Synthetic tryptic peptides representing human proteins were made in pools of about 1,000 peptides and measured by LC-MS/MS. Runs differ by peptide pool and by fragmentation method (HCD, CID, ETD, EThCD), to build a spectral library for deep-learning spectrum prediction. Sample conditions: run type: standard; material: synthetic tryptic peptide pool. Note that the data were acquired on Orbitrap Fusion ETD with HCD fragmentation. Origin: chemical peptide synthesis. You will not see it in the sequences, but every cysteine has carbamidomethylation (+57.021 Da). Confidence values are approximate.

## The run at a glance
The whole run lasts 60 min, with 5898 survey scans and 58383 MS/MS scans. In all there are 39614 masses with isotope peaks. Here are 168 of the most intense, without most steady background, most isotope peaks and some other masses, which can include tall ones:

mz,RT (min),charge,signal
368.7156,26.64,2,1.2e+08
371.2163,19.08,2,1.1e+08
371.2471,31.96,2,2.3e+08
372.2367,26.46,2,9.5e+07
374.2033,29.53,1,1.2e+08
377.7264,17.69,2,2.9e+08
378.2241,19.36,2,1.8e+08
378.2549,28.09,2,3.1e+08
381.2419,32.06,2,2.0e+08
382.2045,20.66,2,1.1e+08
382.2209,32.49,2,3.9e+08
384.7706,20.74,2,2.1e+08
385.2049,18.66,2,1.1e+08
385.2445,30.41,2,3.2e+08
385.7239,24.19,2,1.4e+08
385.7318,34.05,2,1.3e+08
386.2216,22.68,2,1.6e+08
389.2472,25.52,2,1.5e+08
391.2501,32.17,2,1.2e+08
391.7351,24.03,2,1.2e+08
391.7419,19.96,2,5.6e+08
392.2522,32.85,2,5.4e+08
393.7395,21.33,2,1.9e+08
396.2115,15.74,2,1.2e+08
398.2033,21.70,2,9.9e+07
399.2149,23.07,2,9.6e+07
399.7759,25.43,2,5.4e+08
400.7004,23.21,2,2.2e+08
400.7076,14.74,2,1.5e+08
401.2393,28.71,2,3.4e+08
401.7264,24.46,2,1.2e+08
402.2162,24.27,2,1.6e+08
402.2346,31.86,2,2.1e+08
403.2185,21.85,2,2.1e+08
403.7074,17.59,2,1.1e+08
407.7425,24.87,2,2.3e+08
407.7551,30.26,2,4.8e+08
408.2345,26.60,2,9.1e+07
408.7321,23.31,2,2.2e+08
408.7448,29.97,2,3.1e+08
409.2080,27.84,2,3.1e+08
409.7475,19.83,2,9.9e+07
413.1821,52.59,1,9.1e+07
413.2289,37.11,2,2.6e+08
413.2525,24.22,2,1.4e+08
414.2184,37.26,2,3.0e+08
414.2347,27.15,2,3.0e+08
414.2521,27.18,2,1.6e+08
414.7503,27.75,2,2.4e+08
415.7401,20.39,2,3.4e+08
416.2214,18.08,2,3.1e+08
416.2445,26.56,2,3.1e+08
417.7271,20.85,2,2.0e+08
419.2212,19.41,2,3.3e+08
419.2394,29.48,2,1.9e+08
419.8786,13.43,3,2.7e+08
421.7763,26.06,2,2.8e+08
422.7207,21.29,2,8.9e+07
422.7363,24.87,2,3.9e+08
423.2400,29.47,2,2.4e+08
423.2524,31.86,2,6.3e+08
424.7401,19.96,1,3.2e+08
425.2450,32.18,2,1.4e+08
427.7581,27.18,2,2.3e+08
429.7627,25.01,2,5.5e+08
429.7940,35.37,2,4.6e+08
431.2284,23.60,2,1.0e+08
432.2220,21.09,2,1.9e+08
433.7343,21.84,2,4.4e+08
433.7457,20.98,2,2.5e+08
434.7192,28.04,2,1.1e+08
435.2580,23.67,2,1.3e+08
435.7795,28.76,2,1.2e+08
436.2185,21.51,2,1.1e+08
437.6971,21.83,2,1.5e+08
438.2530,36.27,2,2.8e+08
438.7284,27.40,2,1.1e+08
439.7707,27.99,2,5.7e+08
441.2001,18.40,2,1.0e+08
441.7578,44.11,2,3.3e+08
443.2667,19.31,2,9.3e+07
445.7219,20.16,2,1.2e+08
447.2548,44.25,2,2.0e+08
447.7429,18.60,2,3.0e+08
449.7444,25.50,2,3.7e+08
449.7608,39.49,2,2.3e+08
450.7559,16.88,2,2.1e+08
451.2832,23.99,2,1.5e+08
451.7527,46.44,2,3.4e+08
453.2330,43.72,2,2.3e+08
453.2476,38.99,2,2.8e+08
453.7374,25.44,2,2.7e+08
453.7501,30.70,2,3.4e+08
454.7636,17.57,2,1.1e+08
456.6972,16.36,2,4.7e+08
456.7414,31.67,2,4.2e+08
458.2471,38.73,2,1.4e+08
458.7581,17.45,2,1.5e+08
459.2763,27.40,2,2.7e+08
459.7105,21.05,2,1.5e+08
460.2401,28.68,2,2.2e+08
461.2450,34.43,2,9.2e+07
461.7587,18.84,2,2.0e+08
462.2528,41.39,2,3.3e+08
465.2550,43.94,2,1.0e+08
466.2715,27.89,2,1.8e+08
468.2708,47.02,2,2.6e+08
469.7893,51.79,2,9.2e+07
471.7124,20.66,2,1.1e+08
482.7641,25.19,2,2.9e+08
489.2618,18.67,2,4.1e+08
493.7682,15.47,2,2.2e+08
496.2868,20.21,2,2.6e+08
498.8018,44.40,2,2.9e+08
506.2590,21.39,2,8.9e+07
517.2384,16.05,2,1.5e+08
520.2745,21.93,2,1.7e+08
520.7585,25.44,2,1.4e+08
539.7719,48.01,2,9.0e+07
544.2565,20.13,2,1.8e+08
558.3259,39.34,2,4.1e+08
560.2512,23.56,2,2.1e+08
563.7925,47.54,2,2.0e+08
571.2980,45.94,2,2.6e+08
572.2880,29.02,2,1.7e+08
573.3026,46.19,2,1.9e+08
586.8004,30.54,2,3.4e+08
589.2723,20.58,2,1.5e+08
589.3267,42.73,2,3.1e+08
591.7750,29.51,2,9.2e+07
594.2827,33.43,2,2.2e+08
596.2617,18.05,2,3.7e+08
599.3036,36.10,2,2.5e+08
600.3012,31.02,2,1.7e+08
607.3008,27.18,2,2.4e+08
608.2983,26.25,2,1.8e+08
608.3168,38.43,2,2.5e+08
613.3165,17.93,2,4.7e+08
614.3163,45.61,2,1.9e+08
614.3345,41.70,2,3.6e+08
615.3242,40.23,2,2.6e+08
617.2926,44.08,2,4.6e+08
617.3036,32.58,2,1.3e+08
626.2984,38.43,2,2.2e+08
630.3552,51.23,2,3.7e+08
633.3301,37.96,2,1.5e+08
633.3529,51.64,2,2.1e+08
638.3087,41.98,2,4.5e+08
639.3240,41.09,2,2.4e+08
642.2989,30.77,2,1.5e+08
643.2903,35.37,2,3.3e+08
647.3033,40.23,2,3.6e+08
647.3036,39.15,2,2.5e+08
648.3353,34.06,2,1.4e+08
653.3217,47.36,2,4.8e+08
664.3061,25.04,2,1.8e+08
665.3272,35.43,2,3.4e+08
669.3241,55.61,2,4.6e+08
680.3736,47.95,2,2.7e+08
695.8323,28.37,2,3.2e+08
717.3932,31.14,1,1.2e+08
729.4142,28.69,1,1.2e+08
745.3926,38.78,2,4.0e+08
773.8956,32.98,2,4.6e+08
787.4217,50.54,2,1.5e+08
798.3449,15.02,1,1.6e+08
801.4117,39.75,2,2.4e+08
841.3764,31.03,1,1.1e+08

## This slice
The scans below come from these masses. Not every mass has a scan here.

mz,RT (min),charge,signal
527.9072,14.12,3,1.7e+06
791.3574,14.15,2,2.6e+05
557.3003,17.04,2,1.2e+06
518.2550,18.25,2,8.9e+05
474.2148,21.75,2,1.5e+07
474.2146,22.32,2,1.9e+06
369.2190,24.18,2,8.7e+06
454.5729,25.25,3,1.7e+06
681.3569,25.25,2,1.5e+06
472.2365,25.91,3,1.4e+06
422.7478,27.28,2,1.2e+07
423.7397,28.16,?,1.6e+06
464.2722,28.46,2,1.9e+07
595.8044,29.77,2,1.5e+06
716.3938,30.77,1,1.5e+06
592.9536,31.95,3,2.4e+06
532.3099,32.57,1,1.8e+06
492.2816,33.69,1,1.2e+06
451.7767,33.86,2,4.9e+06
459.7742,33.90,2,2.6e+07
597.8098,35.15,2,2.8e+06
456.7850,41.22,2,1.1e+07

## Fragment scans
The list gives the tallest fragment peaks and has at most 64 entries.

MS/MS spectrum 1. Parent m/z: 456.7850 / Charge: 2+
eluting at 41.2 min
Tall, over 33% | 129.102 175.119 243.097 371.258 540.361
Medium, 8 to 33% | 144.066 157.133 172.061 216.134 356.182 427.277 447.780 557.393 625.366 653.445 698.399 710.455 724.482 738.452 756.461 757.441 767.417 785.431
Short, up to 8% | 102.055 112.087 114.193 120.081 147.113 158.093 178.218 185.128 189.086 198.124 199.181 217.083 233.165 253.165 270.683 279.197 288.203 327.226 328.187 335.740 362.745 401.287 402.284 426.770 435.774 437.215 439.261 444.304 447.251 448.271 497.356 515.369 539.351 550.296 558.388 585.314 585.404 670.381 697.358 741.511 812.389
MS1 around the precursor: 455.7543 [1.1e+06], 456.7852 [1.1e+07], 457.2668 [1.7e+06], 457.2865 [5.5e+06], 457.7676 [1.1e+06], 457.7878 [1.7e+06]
Potential peptides:
1. (+42.01)-EALIRLR | 90%
Labelled peaks:
Imm-E	102.055
Imm-R-NH3	112.087
a1	144.066
int AL-CO	157.133
y1-NH3	158.093
b1	172.061
y1	175.119
int AL	185.128
b2	243.097
y4-NH3++	270.683
y4++	279.197
y2	288.203
y5-NH3++	327.226
a3	328.187
y5++	335.740
b3	356.182
y6-NH3++	362.745
y6++	371.258
y3-NH3	427.277
y3	444.304
prec-H2O++	447.780
prec-NH3++	448.271
y4-NH3	540.361
y4	557.393
b5	625.366
y5-NH3	653.445
a6	710.455
y6-NH3	724.482
b6	738.452
y6	741.511

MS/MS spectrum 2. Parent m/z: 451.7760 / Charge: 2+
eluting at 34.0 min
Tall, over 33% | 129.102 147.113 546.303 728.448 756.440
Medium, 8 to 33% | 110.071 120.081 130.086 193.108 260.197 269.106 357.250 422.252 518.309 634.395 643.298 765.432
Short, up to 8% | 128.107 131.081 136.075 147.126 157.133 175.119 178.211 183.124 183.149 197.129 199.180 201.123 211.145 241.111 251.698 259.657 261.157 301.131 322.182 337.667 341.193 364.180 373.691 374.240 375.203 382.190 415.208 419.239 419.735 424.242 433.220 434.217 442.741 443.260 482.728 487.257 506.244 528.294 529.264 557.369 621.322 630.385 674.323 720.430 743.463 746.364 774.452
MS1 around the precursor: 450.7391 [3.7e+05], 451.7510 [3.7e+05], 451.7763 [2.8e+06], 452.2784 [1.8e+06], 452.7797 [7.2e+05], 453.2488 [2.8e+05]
Potential peptides:
1. (+26.02)-RYSLPLK | 85%
2. anything else | 15%
Labelled peaks:
y1-H2O	129.102
y1-NH3	130.086
Imm-Y	136.075
y1	147.113
b1	183.124
int LP-CO	183.149
int SL	201.123
int LP	211.145
y2	260.197
b5++	322.182
y3	357.250
b3-H2O	415.208
b3	433.220
prec-NH3++	443.260
a4	518.309
b4-H2O	528.294
b4	546.303
y5	557.369
y6	720.430
a6	728.448
b6	756.440

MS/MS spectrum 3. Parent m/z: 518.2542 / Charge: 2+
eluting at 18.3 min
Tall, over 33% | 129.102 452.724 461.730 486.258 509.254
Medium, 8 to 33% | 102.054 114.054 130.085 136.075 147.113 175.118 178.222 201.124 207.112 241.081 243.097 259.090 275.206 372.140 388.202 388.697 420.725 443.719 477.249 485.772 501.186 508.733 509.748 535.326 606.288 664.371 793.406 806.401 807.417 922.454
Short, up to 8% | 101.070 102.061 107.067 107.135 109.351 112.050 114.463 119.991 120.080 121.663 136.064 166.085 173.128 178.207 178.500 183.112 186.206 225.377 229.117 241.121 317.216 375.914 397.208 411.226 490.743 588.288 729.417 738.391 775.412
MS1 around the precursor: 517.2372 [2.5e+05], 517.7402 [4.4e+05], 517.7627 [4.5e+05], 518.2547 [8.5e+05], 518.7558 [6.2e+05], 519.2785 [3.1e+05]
Potential peptides:
1. (+42.01)-AEEEIM(+15.99)KK | 85%
2. anything else | 15%
Labelled peaks:
Imm-E	102.054
b1	114.054
y1-H2O	129.102
y1-NH3	130.085
y1	147.113
int EE-H2O	241.081
b2	243.097
int EE	259.090
y2	275.206
b3	372.140
y6-H2O++	388.202
y6-NH3++	388.697
y6++	397.208
y7-H2O++	452.724
y7++	461.730
prec-CH4SO++	486.258
b4	501.186
prec-H2O++	509.254
y4	535.326
y5	664.371
y6-CH4SO	729.417
y6	793.406
y7	922.454

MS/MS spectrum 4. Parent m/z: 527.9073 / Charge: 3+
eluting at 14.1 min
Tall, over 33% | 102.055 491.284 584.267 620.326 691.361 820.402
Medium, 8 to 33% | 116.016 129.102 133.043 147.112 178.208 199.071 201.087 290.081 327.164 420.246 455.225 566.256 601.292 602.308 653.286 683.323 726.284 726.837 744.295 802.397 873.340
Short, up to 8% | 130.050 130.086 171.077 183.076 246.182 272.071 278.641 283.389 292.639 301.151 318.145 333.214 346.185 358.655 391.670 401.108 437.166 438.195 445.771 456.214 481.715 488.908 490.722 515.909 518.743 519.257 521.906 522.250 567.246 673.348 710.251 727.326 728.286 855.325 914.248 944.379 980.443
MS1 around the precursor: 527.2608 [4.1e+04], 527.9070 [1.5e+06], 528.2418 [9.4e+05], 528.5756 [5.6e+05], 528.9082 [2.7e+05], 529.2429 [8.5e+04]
Potential peptides:
1. ESKQECEAEASSVK | 99%
Labelled peaks:
a1	102.055
y1-H2O	129.102
y1-NH3	130.086
Imm-C(cam)	133.043
y1	147.112
int EA-H2O	183.076
b2-H2O	199.071
int EA	201.087
y2	246.182
int EC-H2O	272.071
int EC	290.081
b5-H2O++	292.639
b3-H2O	327.164
y3	333.214
y7++	346.185
y4	420.246
b4-H2O	455.225
b4-NH3	456.214
y9-H2O++	481.715
y9++	490.722
y5	491.284
prec-H2O+++	521.906
b5-H2O	584.267
y6-H2O	602.308
y6	620.326
y7-H2O	673.348
y12++	683.323
y7	691.361
y13++	726.837
b6-H2O	744.295
y8-H2O	802.397
y8	820.402
b7-H2O	873.340
b8-H2O	944.379
y9	980.443

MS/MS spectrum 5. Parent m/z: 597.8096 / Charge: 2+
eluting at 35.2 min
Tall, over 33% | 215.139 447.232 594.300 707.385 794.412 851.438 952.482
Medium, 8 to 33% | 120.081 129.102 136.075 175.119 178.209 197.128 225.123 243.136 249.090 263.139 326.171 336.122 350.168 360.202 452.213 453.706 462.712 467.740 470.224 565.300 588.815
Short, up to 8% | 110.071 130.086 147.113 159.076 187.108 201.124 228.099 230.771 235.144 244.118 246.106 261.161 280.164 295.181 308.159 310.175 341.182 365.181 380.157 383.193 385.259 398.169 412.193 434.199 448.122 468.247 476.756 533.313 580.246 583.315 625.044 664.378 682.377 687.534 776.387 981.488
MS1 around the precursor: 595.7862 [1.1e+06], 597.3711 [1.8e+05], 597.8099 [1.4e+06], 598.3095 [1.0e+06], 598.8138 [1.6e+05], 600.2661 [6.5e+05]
Potential peptides:
1. ELTGSLFSGQR | 99%
Labelled peaks:
Imm-F	120.081
int TG	159.076
y1	175.119
int SL	201.124
a2	215.139
b2-H2O	225.123
b2	243.136
int LF	261.161
b3-H2O	326.171
y3	360.202
b4-H2O	383.193
y4	447.232
y9-H2O++	467.740
b5-H2O	470.224
y5	594.300
y6	707.385
y7	794.412
y8	851.438
y9	952.482

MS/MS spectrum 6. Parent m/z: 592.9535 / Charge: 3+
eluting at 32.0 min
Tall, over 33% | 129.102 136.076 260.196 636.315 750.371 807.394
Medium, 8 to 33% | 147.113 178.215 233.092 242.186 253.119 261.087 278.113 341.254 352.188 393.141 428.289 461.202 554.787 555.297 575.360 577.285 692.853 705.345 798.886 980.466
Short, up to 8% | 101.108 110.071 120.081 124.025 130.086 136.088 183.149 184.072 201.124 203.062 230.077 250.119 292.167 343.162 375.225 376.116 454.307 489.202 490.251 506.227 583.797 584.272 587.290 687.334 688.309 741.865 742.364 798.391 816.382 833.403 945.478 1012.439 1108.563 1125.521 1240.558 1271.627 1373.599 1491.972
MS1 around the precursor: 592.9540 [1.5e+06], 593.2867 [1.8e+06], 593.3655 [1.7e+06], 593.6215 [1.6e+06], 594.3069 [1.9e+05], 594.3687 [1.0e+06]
Potential peptides:
1. YNDLYKFQQSDDLK | 99%
Labelled peaks:
Imm-K	101.108
Imm-F	120.081
y1-H2O	129.102
y1-NH3	130.086
Imm-Y	136.076
y1	147.113
int ND	230.077
y2-H2O	242.186
a2	250.119
y2	260.196
b2-NH3	261.087
b2	278.113
int YK	292.167
int NDL	343.162
y3	375.225
b3-NH3	376.116
b3	393.141
b4-NH3	489.202
y4	490.251
b4	506.227
y9++	554.787
y5	577.285
y10++	636.315
y6-H2O	687.334
y6-NH3	688.309
y11++	692.853
y6	705.345
y12-NH3++	741.865
y12-NH3++ isotope	742.364
y12++	750.371
y13-H2O++	798.391
y13-NH3++	798.886
y13++	807.394
y7-NH3	816.382
y7	833.403
y8	980.466
y9	1108.563
y10	1271.627

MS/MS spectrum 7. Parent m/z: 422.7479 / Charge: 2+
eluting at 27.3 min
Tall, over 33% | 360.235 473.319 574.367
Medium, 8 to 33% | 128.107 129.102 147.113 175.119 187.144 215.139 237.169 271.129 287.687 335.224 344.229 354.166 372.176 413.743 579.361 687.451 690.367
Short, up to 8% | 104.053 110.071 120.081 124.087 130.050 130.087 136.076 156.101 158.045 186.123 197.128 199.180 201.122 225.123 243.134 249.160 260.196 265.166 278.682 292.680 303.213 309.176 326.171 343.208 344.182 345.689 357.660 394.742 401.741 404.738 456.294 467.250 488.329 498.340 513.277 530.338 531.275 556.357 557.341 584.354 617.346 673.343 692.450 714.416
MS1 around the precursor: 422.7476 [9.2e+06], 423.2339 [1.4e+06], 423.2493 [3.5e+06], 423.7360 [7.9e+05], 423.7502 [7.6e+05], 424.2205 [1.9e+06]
Potential peptides:
1. (+42.01)-DLTLGKR | 90%
Labelled peaks:
a1	130.050
b1	158.045
y1	175.119
int GK	186.123
int LT-CO	187.144
int LT-H2O	197.128
int LT	215.139
a2	243.134
b2	271.129
y5-H2O++	278.682
y5++	287.687
y2	303.213
y6-H2O++	335.224
y3-NH3	343.208
a3	344.182
y6++	344.229
b3-H2O	354.166
y3	360.235
b3	372.176
prec-H2O++	413.743
y4-NH3	456.294
b4-H2O	467.250
y4	473.319
y5-H2O	556.357
y5-NH3	557.341
y5	574.367
y6	687.451

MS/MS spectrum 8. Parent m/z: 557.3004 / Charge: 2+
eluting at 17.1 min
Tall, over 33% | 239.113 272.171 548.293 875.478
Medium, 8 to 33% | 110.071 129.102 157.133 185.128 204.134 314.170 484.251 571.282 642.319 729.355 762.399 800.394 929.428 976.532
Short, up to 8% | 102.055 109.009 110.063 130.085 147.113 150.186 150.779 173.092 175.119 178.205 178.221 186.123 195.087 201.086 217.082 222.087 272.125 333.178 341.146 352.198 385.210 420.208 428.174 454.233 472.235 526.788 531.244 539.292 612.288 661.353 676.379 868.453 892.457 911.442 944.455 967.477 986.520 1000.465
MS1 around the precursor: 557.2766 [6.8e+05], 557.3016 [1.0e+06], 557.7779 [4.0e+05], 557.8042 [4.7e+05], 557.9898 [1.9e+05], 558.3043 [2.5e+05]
Potential peptides:
1. HTITIQSEGK | 99%
Labelled peaks:
Imm-E	102.055
Imm-H	110.071
y1-H2O	129.102
y1-NH3	130.085
y1	147.113
y2-H2O	186.123
y2	204.134
int SE	217.082
b2	239.113
y3	333.178
b3	352.198
y4	420.208
b9++	484.251
y5-NH3	531.244
prec-H2O++	548.293
y6	661.353
b6-H2O	676.379
y7	762.399
y8	875.478
b8-H2O	892.457
b9	967.477
y9	976.532

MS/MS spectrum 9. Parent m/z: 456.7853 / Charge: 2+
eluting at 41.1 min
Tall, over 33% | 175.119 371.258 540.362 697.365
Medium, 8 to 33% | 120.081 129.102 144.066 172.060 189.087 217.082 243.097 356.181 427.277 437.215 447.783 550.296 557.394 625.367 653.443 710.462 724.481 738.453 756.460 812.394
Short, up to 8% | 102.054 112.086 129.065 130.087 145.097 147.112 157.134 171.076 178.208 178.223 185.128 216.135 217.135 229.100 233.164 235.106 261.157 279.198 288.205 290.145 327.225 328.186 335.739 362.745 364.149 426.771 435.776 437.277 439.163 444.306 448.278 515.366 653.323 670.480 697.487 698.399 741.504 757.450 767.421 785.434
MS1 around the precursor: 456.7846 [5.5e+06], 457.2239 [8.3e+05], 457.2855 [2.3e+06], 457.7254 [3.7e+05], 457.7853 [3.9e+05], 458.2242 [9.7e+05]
The same precursor as scan 1 and at about the same time. Shared peaks include scan 1's y1, y2, y3, y4, y4++, y5++, y6 and y6++.
Potential peptides:
1. (+42.01)-EALIRLR | 90%
Labelled peaks:
Imm-E	102.054
Imm-R-NH3	112.086
a1	144.066
int AL-CO	157.134
b1	172.060
y1	175.119
int AL	185.128
b2	243.097
y4++	279.198
y2	288.205
y5-NH3++	327.225
a3	328.186
y5++	335.739
b3	356.181
y6-NH3++	362.745
y6++	371.258
y3-NH3	427.277
y3	444.306
prec-H2O++	447.783
prec-NH3++	448.278
y4-NH3	540.362
y4	557.394
b5	625.367
y5-NH3	653.443
y5	670.480
y6-NH3	724.481
b6	738.453
y6	741.504

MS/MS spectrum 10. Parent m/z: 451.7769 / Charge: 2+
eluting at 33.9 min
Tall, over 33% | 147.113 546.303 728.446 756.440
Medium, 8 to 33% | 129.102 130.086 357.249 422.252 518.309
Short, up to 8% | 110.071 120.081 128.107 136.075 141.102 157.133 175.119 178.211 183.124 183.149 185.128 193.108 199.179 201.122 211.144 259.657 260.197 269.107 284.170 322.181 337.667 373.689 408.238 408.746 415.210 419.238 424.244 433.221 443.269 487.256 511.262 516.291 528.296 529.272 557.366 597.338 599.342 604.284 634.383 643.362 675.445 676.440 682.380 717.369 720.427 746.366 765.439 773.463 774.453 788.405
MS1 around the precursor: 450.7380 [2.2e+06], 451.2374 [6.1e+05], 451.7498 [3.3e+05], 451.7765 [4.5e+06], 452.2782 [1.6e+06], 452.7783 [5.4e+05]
The same precursor as scan 2 and at about the same time. The peaks in common include scan 2's b4, b5++, b6, y1, y2, y3, y5 and y6.
Potential peptides:
1. (+26.02)-RYSLPLK | 85%
2. anything else | 15%
Labelled peaks:
y1-H2O	129.102
y1-NH3	130.086
Imm-Y	136.075
y1	147.113
b1	183.124
int LP-CO	183.149
int SL	201.122
int LP	211.144
y2	260.197
b5++	322.181
y3	357.249
b3-H2O	415.210
b3	433.221
a4	518.309
b4-H2O	528.296
b4-NH3	529.272
b4	546.303
y5	557.366
b5	643.362
y6	720.427
a6	728.446
b6	756.440

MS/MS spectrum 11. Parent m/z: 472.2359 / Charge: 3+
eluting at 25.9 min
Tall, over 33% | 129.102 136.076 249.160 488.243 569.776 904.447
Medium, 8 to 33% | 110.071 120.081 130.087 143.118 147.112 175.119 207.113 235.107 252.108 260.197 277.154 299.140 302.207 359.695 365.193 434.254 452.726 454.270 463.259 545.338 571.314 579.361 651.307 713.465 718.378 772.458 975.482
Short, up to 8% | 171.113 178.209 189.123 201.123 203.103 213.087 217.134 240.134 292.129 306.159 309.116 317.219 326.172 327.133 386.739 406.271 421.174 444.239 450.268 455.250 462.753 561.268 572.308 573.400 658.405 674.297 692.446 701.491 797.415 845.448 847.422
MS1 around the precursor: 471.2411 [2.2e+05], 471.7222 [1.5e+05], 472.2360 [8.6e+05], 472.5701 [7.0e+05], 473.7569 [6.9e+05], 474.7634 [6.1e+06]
Potential peptides:
1. LYYAGEFHKMR | 99%
Labelled peaks:
Imm-H	110.071
Imm-F	120.081
Imm-Y	136.076
y1	175.119
int YA-CO	207.113
int YA	235.107
a2	249.160
b2	277.154
int YAG	292.129
int YY-CO	299.140
y2	306.159
int YY	327.133
y5++	359.695
int YAGE	421.174
y3	434.254
y7++	452.726
y8++	488.243
y9-NH3++	561.268
y9++	569.776
y4	571.314
y10++	651.307
y5	718.378
y6	847.422
y7	904.447
y8	975.482

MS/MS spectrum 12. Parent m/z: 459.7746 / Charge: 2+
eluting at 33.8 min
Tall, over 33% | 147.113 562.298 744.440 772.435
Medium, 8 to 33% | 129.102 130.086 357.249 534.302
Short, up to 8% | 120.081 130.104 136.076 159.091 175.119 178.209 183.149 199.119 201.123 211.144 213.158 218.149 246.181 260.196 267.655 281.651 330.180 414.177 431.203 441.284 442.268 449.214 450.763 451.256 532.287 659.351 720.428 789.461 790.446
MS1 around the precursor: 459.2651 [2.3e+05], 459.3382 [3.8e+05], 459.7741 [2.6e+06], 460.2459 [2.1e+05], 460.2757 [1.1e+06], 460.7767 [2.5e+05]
Compared with scan 10, this peptide measures about 16.00 Da heavier. The peaks in common include scan 10's y1, y2, y3 and y6. Moved by the same mass, divided by the ion's charge: that scan's b1 to 199.119, b3 to 449.214, b4 to 562.298, b5 to 659.351, b5++ to 330.180.
Potential peptides:
1. (+42.01)-RYSLPLK | 85%
2. anything else | 15%
Labelled peaks:
y1-H2O	129.102
y1-NH3	130.086
y1-H2O isotope	130.104
Imm-Y	136.076
y1	147.113
int LP-CO	183.149
b1	199.119
int SL	201.123
int LP	211.144
y2	260.196
b4++	281.651
b5++	330.180
y3	357.249
b3-H2O	431.203
b3	449.214
prec-NH3++	451.256
a4	534.302
b4	562.298
b5	659.351
y6	720.428
a6	744.440
b6	772.435

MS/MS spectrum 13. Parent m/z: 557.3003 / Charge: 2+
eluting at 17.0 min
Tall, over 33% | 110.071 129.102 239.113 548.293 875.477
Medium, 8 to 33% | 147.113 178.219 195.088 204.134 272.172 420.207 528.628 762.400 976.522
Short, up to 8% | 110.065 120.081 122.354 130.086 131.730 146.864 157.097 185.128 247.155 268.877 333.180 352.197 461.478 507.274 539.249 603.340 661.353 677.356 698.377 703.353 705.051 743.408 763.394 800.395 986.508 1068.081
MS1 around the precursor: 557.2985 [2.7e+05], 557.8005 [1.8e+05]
Same precursor as scan 8 and at about the same time. Shared peaks include that scan's y1, y2, y3, y4, y6, y7, y8 and y9.
Potential peptides:
1. HTITIQSEGK | 99%
Labelled peaks:
Imm-H	110.071
y1-H2O	129.102
y1-NH3	130.086
y1	147.113
y2	204.134
b2	239.113
y3	333.180
b3	352.197
y4	420.207
prec-H2O++	548.293
y6	661.353
b6-NH3	677.356
y7	762.400
y8	875.477
y9	976.522

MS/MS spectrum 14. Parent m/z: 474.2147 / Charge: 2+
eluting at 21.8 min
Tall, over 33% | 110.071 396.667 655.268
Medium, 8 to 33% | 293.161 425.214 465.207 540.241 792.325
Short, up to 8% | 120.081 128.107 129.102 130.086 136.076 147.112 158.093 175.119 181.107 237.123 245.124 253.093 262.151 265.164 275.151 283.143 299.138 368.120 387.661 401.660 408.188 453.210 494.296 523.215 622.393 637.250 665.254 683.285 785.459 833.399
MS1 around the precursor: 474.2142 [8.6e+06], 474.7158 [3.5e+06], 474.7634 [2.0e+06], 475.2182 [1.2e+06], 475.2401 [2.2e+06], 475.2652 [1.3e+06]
Potential peptides:
1. (+42.01)-LHDDYSR | 90%
Labelled peaks:
Imm-H	110.071
a1	128.107
Imm-Y	136.076
y1-NH3	158.093
y1	175.119
y2-NH3	245.124
int HD	253.093
y2	262.151
a2	265.164
b2-H2O	275.151
b2	293.161
int HDD	368.120
y6-H2O++	387.661
y6++	396.667
b3	408.188
y3	425.214
prec-H2O++	465.207
b4	523.215
y4	540.241
y5	655.268
y6	792.325

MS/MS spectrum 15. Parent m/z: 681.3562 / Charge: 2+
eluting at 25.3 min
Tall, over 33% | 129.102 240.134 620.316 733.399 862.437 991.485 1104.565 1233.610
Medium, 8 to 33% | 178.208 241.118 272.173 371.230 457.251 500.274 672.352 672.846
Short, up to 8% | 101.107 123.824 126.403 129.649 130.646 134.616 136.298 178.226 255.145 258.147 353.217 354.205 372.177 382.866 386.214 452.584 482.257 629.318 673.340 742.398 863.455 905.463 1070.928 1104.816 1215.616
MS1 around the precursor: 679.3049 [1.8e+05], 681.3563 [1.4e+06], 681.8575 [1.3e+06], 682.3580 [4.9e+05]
Potential peptides:
1. KEIEELYANPR | 99%
Labelled peaks:
a1	101.107
b2-H2O	240.134
b2-NH3	241.118
y2-NH3	255.145
b2	258.147
y2	272.173
b3-H2O	353.217
b3-NH3	354.205
b3	371.230
int EIE	372.177
y3	386.214
y4	457.251
b4-H2O	482.257
b4	500.274
y5	620.316
b5	629.318
prec-H2O++	672.352
prec-NH3++	672.846
y6	733.399
b6	742.398
y7	862.437
b7	905.463
y8	991.485
y9	1104.565
y10-H2O	1215.616
y10	1233.610

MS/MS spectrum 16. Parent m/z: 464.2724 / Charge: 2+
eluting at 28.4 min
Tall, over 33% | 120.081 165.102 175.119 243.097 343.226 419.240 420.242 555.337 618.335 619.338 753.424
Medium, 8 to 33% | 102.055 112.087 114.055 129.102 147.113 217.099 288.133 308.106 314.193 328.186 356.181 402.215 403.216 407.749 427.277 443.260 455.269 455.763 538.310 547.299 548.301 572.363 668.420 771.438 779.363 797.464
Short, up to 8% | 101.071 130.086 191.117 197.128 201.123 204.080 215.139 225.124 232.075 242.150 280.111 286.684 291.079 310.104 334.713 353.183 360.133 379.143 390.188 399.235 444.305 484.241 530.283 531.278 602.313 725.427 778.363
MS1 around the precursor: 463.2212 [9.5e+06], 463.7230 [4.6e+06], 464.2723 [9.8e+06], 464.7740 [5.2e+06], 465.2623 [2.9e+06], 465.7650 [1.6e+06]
Potential peptides:
1. (+42.01)-AELQLRR | 85%
2. anything else | 15%
Labelled peaks:
Imm-Q	101.071
Imm-E	102.055
Imm-R-NH3	112.087
b1	114.055
y1	175.119
int LQ	242.150
b2	243.097
y4++	286.684
y2-NH3	314.193
a3	328.186
y5-NH3++	334.713
y5++	343.226
b3	356.181
y6-NH3++	399.235
y6++	407.749
y3-NH3	427.277
y3	444.305
prec-H2O++	455.269
prec-NH3++	455.763
b4	484.241
y4-NH3	555.337
y4	572.363
y5-NH3	668.420
a6	725.427
b6	753.424
y6-NH3	797.464

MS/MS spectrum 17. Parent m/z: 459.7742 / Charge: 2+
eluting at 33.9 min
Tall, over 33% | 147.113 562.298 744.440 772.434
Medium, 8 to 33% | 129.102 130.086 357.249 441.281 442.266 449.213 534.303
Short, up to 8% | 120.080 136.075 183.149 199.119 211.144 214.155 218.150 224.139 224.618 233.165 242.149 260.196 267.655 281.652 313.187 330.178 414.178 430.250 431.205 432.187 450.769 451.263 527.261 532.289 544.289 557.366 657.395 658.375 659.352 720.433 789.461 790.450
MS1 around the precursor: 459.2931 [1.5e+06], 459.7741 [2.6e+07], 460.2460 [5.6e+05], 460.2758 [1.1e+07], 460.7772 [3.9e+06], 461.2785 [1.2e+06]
Same precursor as scan 12 and at about the same time. Shared peaks include that scan's b4++, b5, b5++, b6, y1, y2, y3 and y6.
Potential peptides:
1. (+42.01)-RYSLPLK | 85%
2. anything else | 15%
Labelled peaks:
y1-H2O	129.102
y1-NH3	130.086
Imm-Y	136.075
y1	147.113
int LP-CO	183.149
b1	199.119
int LP	211.144
y2	260.196
b4++	281.652
b5++	330.178
y3	357.249
b3-H2O	431.205
b3-NH3	432.187
b3	449.213
prec-H2O++	450.769
prec-NH3++	451.263
a4	534.303
b4-H2O	544.289
y5	557.366
b4	562.298
b5	659.352
y6	720.433
a6	744.440
b6	772.434

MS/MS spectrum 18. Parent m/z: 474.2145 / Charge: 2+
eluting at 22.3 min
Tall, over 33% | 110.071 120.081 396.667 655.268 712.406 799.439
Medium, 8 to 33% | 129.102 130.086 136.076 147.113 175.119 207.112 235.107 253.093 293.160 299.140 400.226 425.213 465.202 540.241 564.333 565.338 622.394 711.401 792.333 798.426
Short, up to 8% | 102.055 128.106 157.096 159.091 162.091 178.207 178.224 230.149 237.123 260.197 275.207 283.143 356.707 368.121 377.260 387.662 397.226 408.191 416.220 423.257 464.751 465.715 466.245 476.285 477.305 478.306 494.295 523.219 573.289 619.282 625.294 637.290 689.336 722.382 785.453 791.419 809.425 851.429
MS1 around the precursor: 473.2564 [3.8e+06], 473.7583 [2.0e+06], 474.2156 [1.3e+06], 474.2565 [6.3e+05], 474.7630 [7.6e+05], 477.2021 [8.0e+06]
The same precursor as scan 14 and at about the same time. Recurring here: that scan's b3, b4, y1, y3, y4, y5, y6 and y6++.
Potential peptides:
1. (+42.01)-LHDDYSR | 85%
2. anything else | 15%
Labelled peaks:
Imm-H	110.071
a1	128.106
Imm-Y	136.076
y1	175.119
int HD	253.093
b2	293.160
int HDD	368.121
y6-H2O++	387.662
y6++	396.667
b3	408.191
y3	425.213
b4	523.219
y4	540.241
y5	655.268
y6	792.333

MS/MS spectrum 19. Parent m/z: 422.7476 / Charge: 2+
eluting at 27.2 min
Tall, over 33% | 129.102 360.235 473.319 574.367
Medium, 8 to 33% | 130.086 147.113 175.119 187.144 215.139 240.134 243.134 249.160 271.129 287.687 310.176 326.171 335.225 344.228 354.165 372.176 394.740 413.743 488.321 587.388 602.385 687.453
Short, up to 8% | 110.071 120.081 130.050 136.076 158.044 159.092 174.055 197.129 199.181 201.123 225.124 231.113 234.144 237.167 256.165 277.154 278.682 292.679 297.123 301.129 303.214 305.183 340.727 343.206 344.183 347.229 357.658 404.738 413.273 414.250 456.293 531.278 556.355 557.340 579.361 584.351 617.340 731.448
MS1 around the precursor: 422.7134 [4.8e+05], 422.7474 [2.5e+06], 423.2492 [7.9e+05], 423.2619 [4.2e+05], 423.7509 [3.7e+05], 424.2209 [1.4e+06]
The same precursor as scan 7 and at about the same time. Shared peaks include that scan's y1, y2, y3, y4, y5, y5++, y6 and y6++.
Potential peptides:
1. (+42.01)-DLTLGKR | 90%
Labelled peaks:
a1	130.050
b1	158.044
y1	175.119
int LT-CO	187.144
int LT-H2O	197.129
int LT	215.139
a2	243.134
b2	271.129
y5-H2O++	278.682
y5++	287.687
y2	303.214
y6-H2O++	335.225
y3-NH3	343.206
a3	344.183
y6++	344.228
b3-H2O	354.165
y3	360.235
b3	372.176
prec-H2O++	413.743
y4-NH3	456.293
y4	473.319
y5-H2O	556.355
y5-NH3	557.340
y5	574.367
y6	687.453

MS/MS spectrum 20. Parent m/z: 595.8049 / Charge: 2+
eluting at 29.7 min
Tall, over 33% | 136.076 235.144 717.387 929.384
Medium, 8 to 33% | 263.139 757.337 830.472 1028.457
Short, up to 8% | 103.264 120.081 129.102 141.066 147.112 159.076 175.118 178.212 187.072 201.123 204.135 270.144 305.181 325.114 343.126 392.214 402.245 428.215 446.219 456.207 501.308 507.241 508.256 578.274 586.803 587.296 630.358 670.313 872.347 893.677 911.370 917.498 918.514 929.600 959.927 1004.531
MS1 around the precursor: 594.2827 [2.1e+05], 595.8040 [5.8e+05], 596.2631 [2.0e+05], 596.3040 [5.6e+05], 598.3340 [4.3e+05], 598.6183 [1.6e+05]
Potential peptides:
1. ADSSLSEVNLR | 99%
Labelled peaks:
a2	159.076
y1	175.118
b2	187.072
b4-H2O	343.126
y3	402.245
b5-H2O	456.207
y4	501.308
prec-H2O++	586.803
prec-NH3++	587.296
y5	630.358
y6	717.387
y7	830.472
y8	917.498
y9	1004.531

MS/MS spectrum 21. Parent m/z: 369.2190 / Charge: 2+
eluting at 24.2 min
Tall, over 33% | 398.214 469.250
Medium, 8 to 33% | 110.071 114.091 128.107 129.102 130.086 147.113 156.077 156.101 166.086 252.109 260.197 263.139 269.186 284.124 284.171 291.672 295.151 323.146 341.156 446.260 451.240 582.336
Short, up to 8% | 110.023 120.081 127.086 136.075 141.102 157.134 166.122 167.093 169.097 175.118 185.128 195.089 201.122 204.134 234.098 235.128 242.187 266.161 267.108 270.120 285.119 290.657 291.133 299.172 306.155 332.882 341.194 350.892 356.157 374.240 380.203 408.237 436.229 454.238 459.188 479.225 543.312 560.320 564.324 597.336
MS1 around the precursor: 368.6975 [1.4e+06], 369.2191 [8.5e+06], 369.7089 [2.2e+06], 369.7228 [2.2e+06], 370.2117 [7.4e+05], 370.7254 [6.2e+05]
Potential peptides:
1. (+42.01)-LIAGGHK | 85%
2. anything else | 15%
Labelled peaks:
Imm-H	110.071
a1	128.107
y1-H2O	129.102
y1-NH3	130.086
y1	147.113
b1	156.101
int IA-CO	157.134
int GH-CO	167.093
int IA	185.128
int GH	195.089
y5++	235.128
int GGH	252.109
y2-H2O	266.161
b2	269.186
y2	284.171
y6++	291.672
int IAGG	299.172
int AGGH	323.146
y3	341.194
y4-H2O	380.203
y4	398.214
y5	469.250
y6	582.336

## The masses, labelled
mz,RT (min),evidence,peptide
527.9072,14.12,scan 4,ESKQECEAEASSVK
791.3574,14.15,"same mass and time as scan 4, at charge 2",ESKQECEAEASSVK
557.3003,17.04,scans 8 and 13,HTITIQSEGK
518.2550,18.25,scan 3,(+42.01)-AEEEIM(+15.99)KK
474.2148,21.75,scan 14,(+42.01)-LHDDYSR
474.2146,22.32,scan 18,(+42.01)-LHDDYSR
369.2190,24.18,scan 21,(+42.01)-LIAGGHK
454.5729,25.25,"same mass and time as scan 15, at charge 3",KEIEELYANPR
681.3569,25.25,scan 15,KEIEELYANPR
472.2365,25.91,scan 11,LYYAGEFHKMR
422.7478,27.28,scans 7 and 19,(+42.01)-DLTLGKR
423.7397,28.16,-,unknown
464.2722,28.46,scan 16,(+42.01)-AELQLRR
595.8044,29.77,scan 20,ADSSLSEVNLR
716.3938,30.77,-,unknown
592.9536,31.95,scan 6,YNDLYKFQQSDDLK
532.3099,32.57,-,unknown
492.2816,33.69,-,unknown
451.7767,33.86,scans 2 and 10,(+26.02)-RYSLPLK
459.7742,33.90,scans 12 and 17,(+42.01)-RYSLPLK
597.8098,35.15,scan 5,ELTGSLFSGQR
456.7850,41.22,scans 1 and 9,(+42.01)-EALIRLR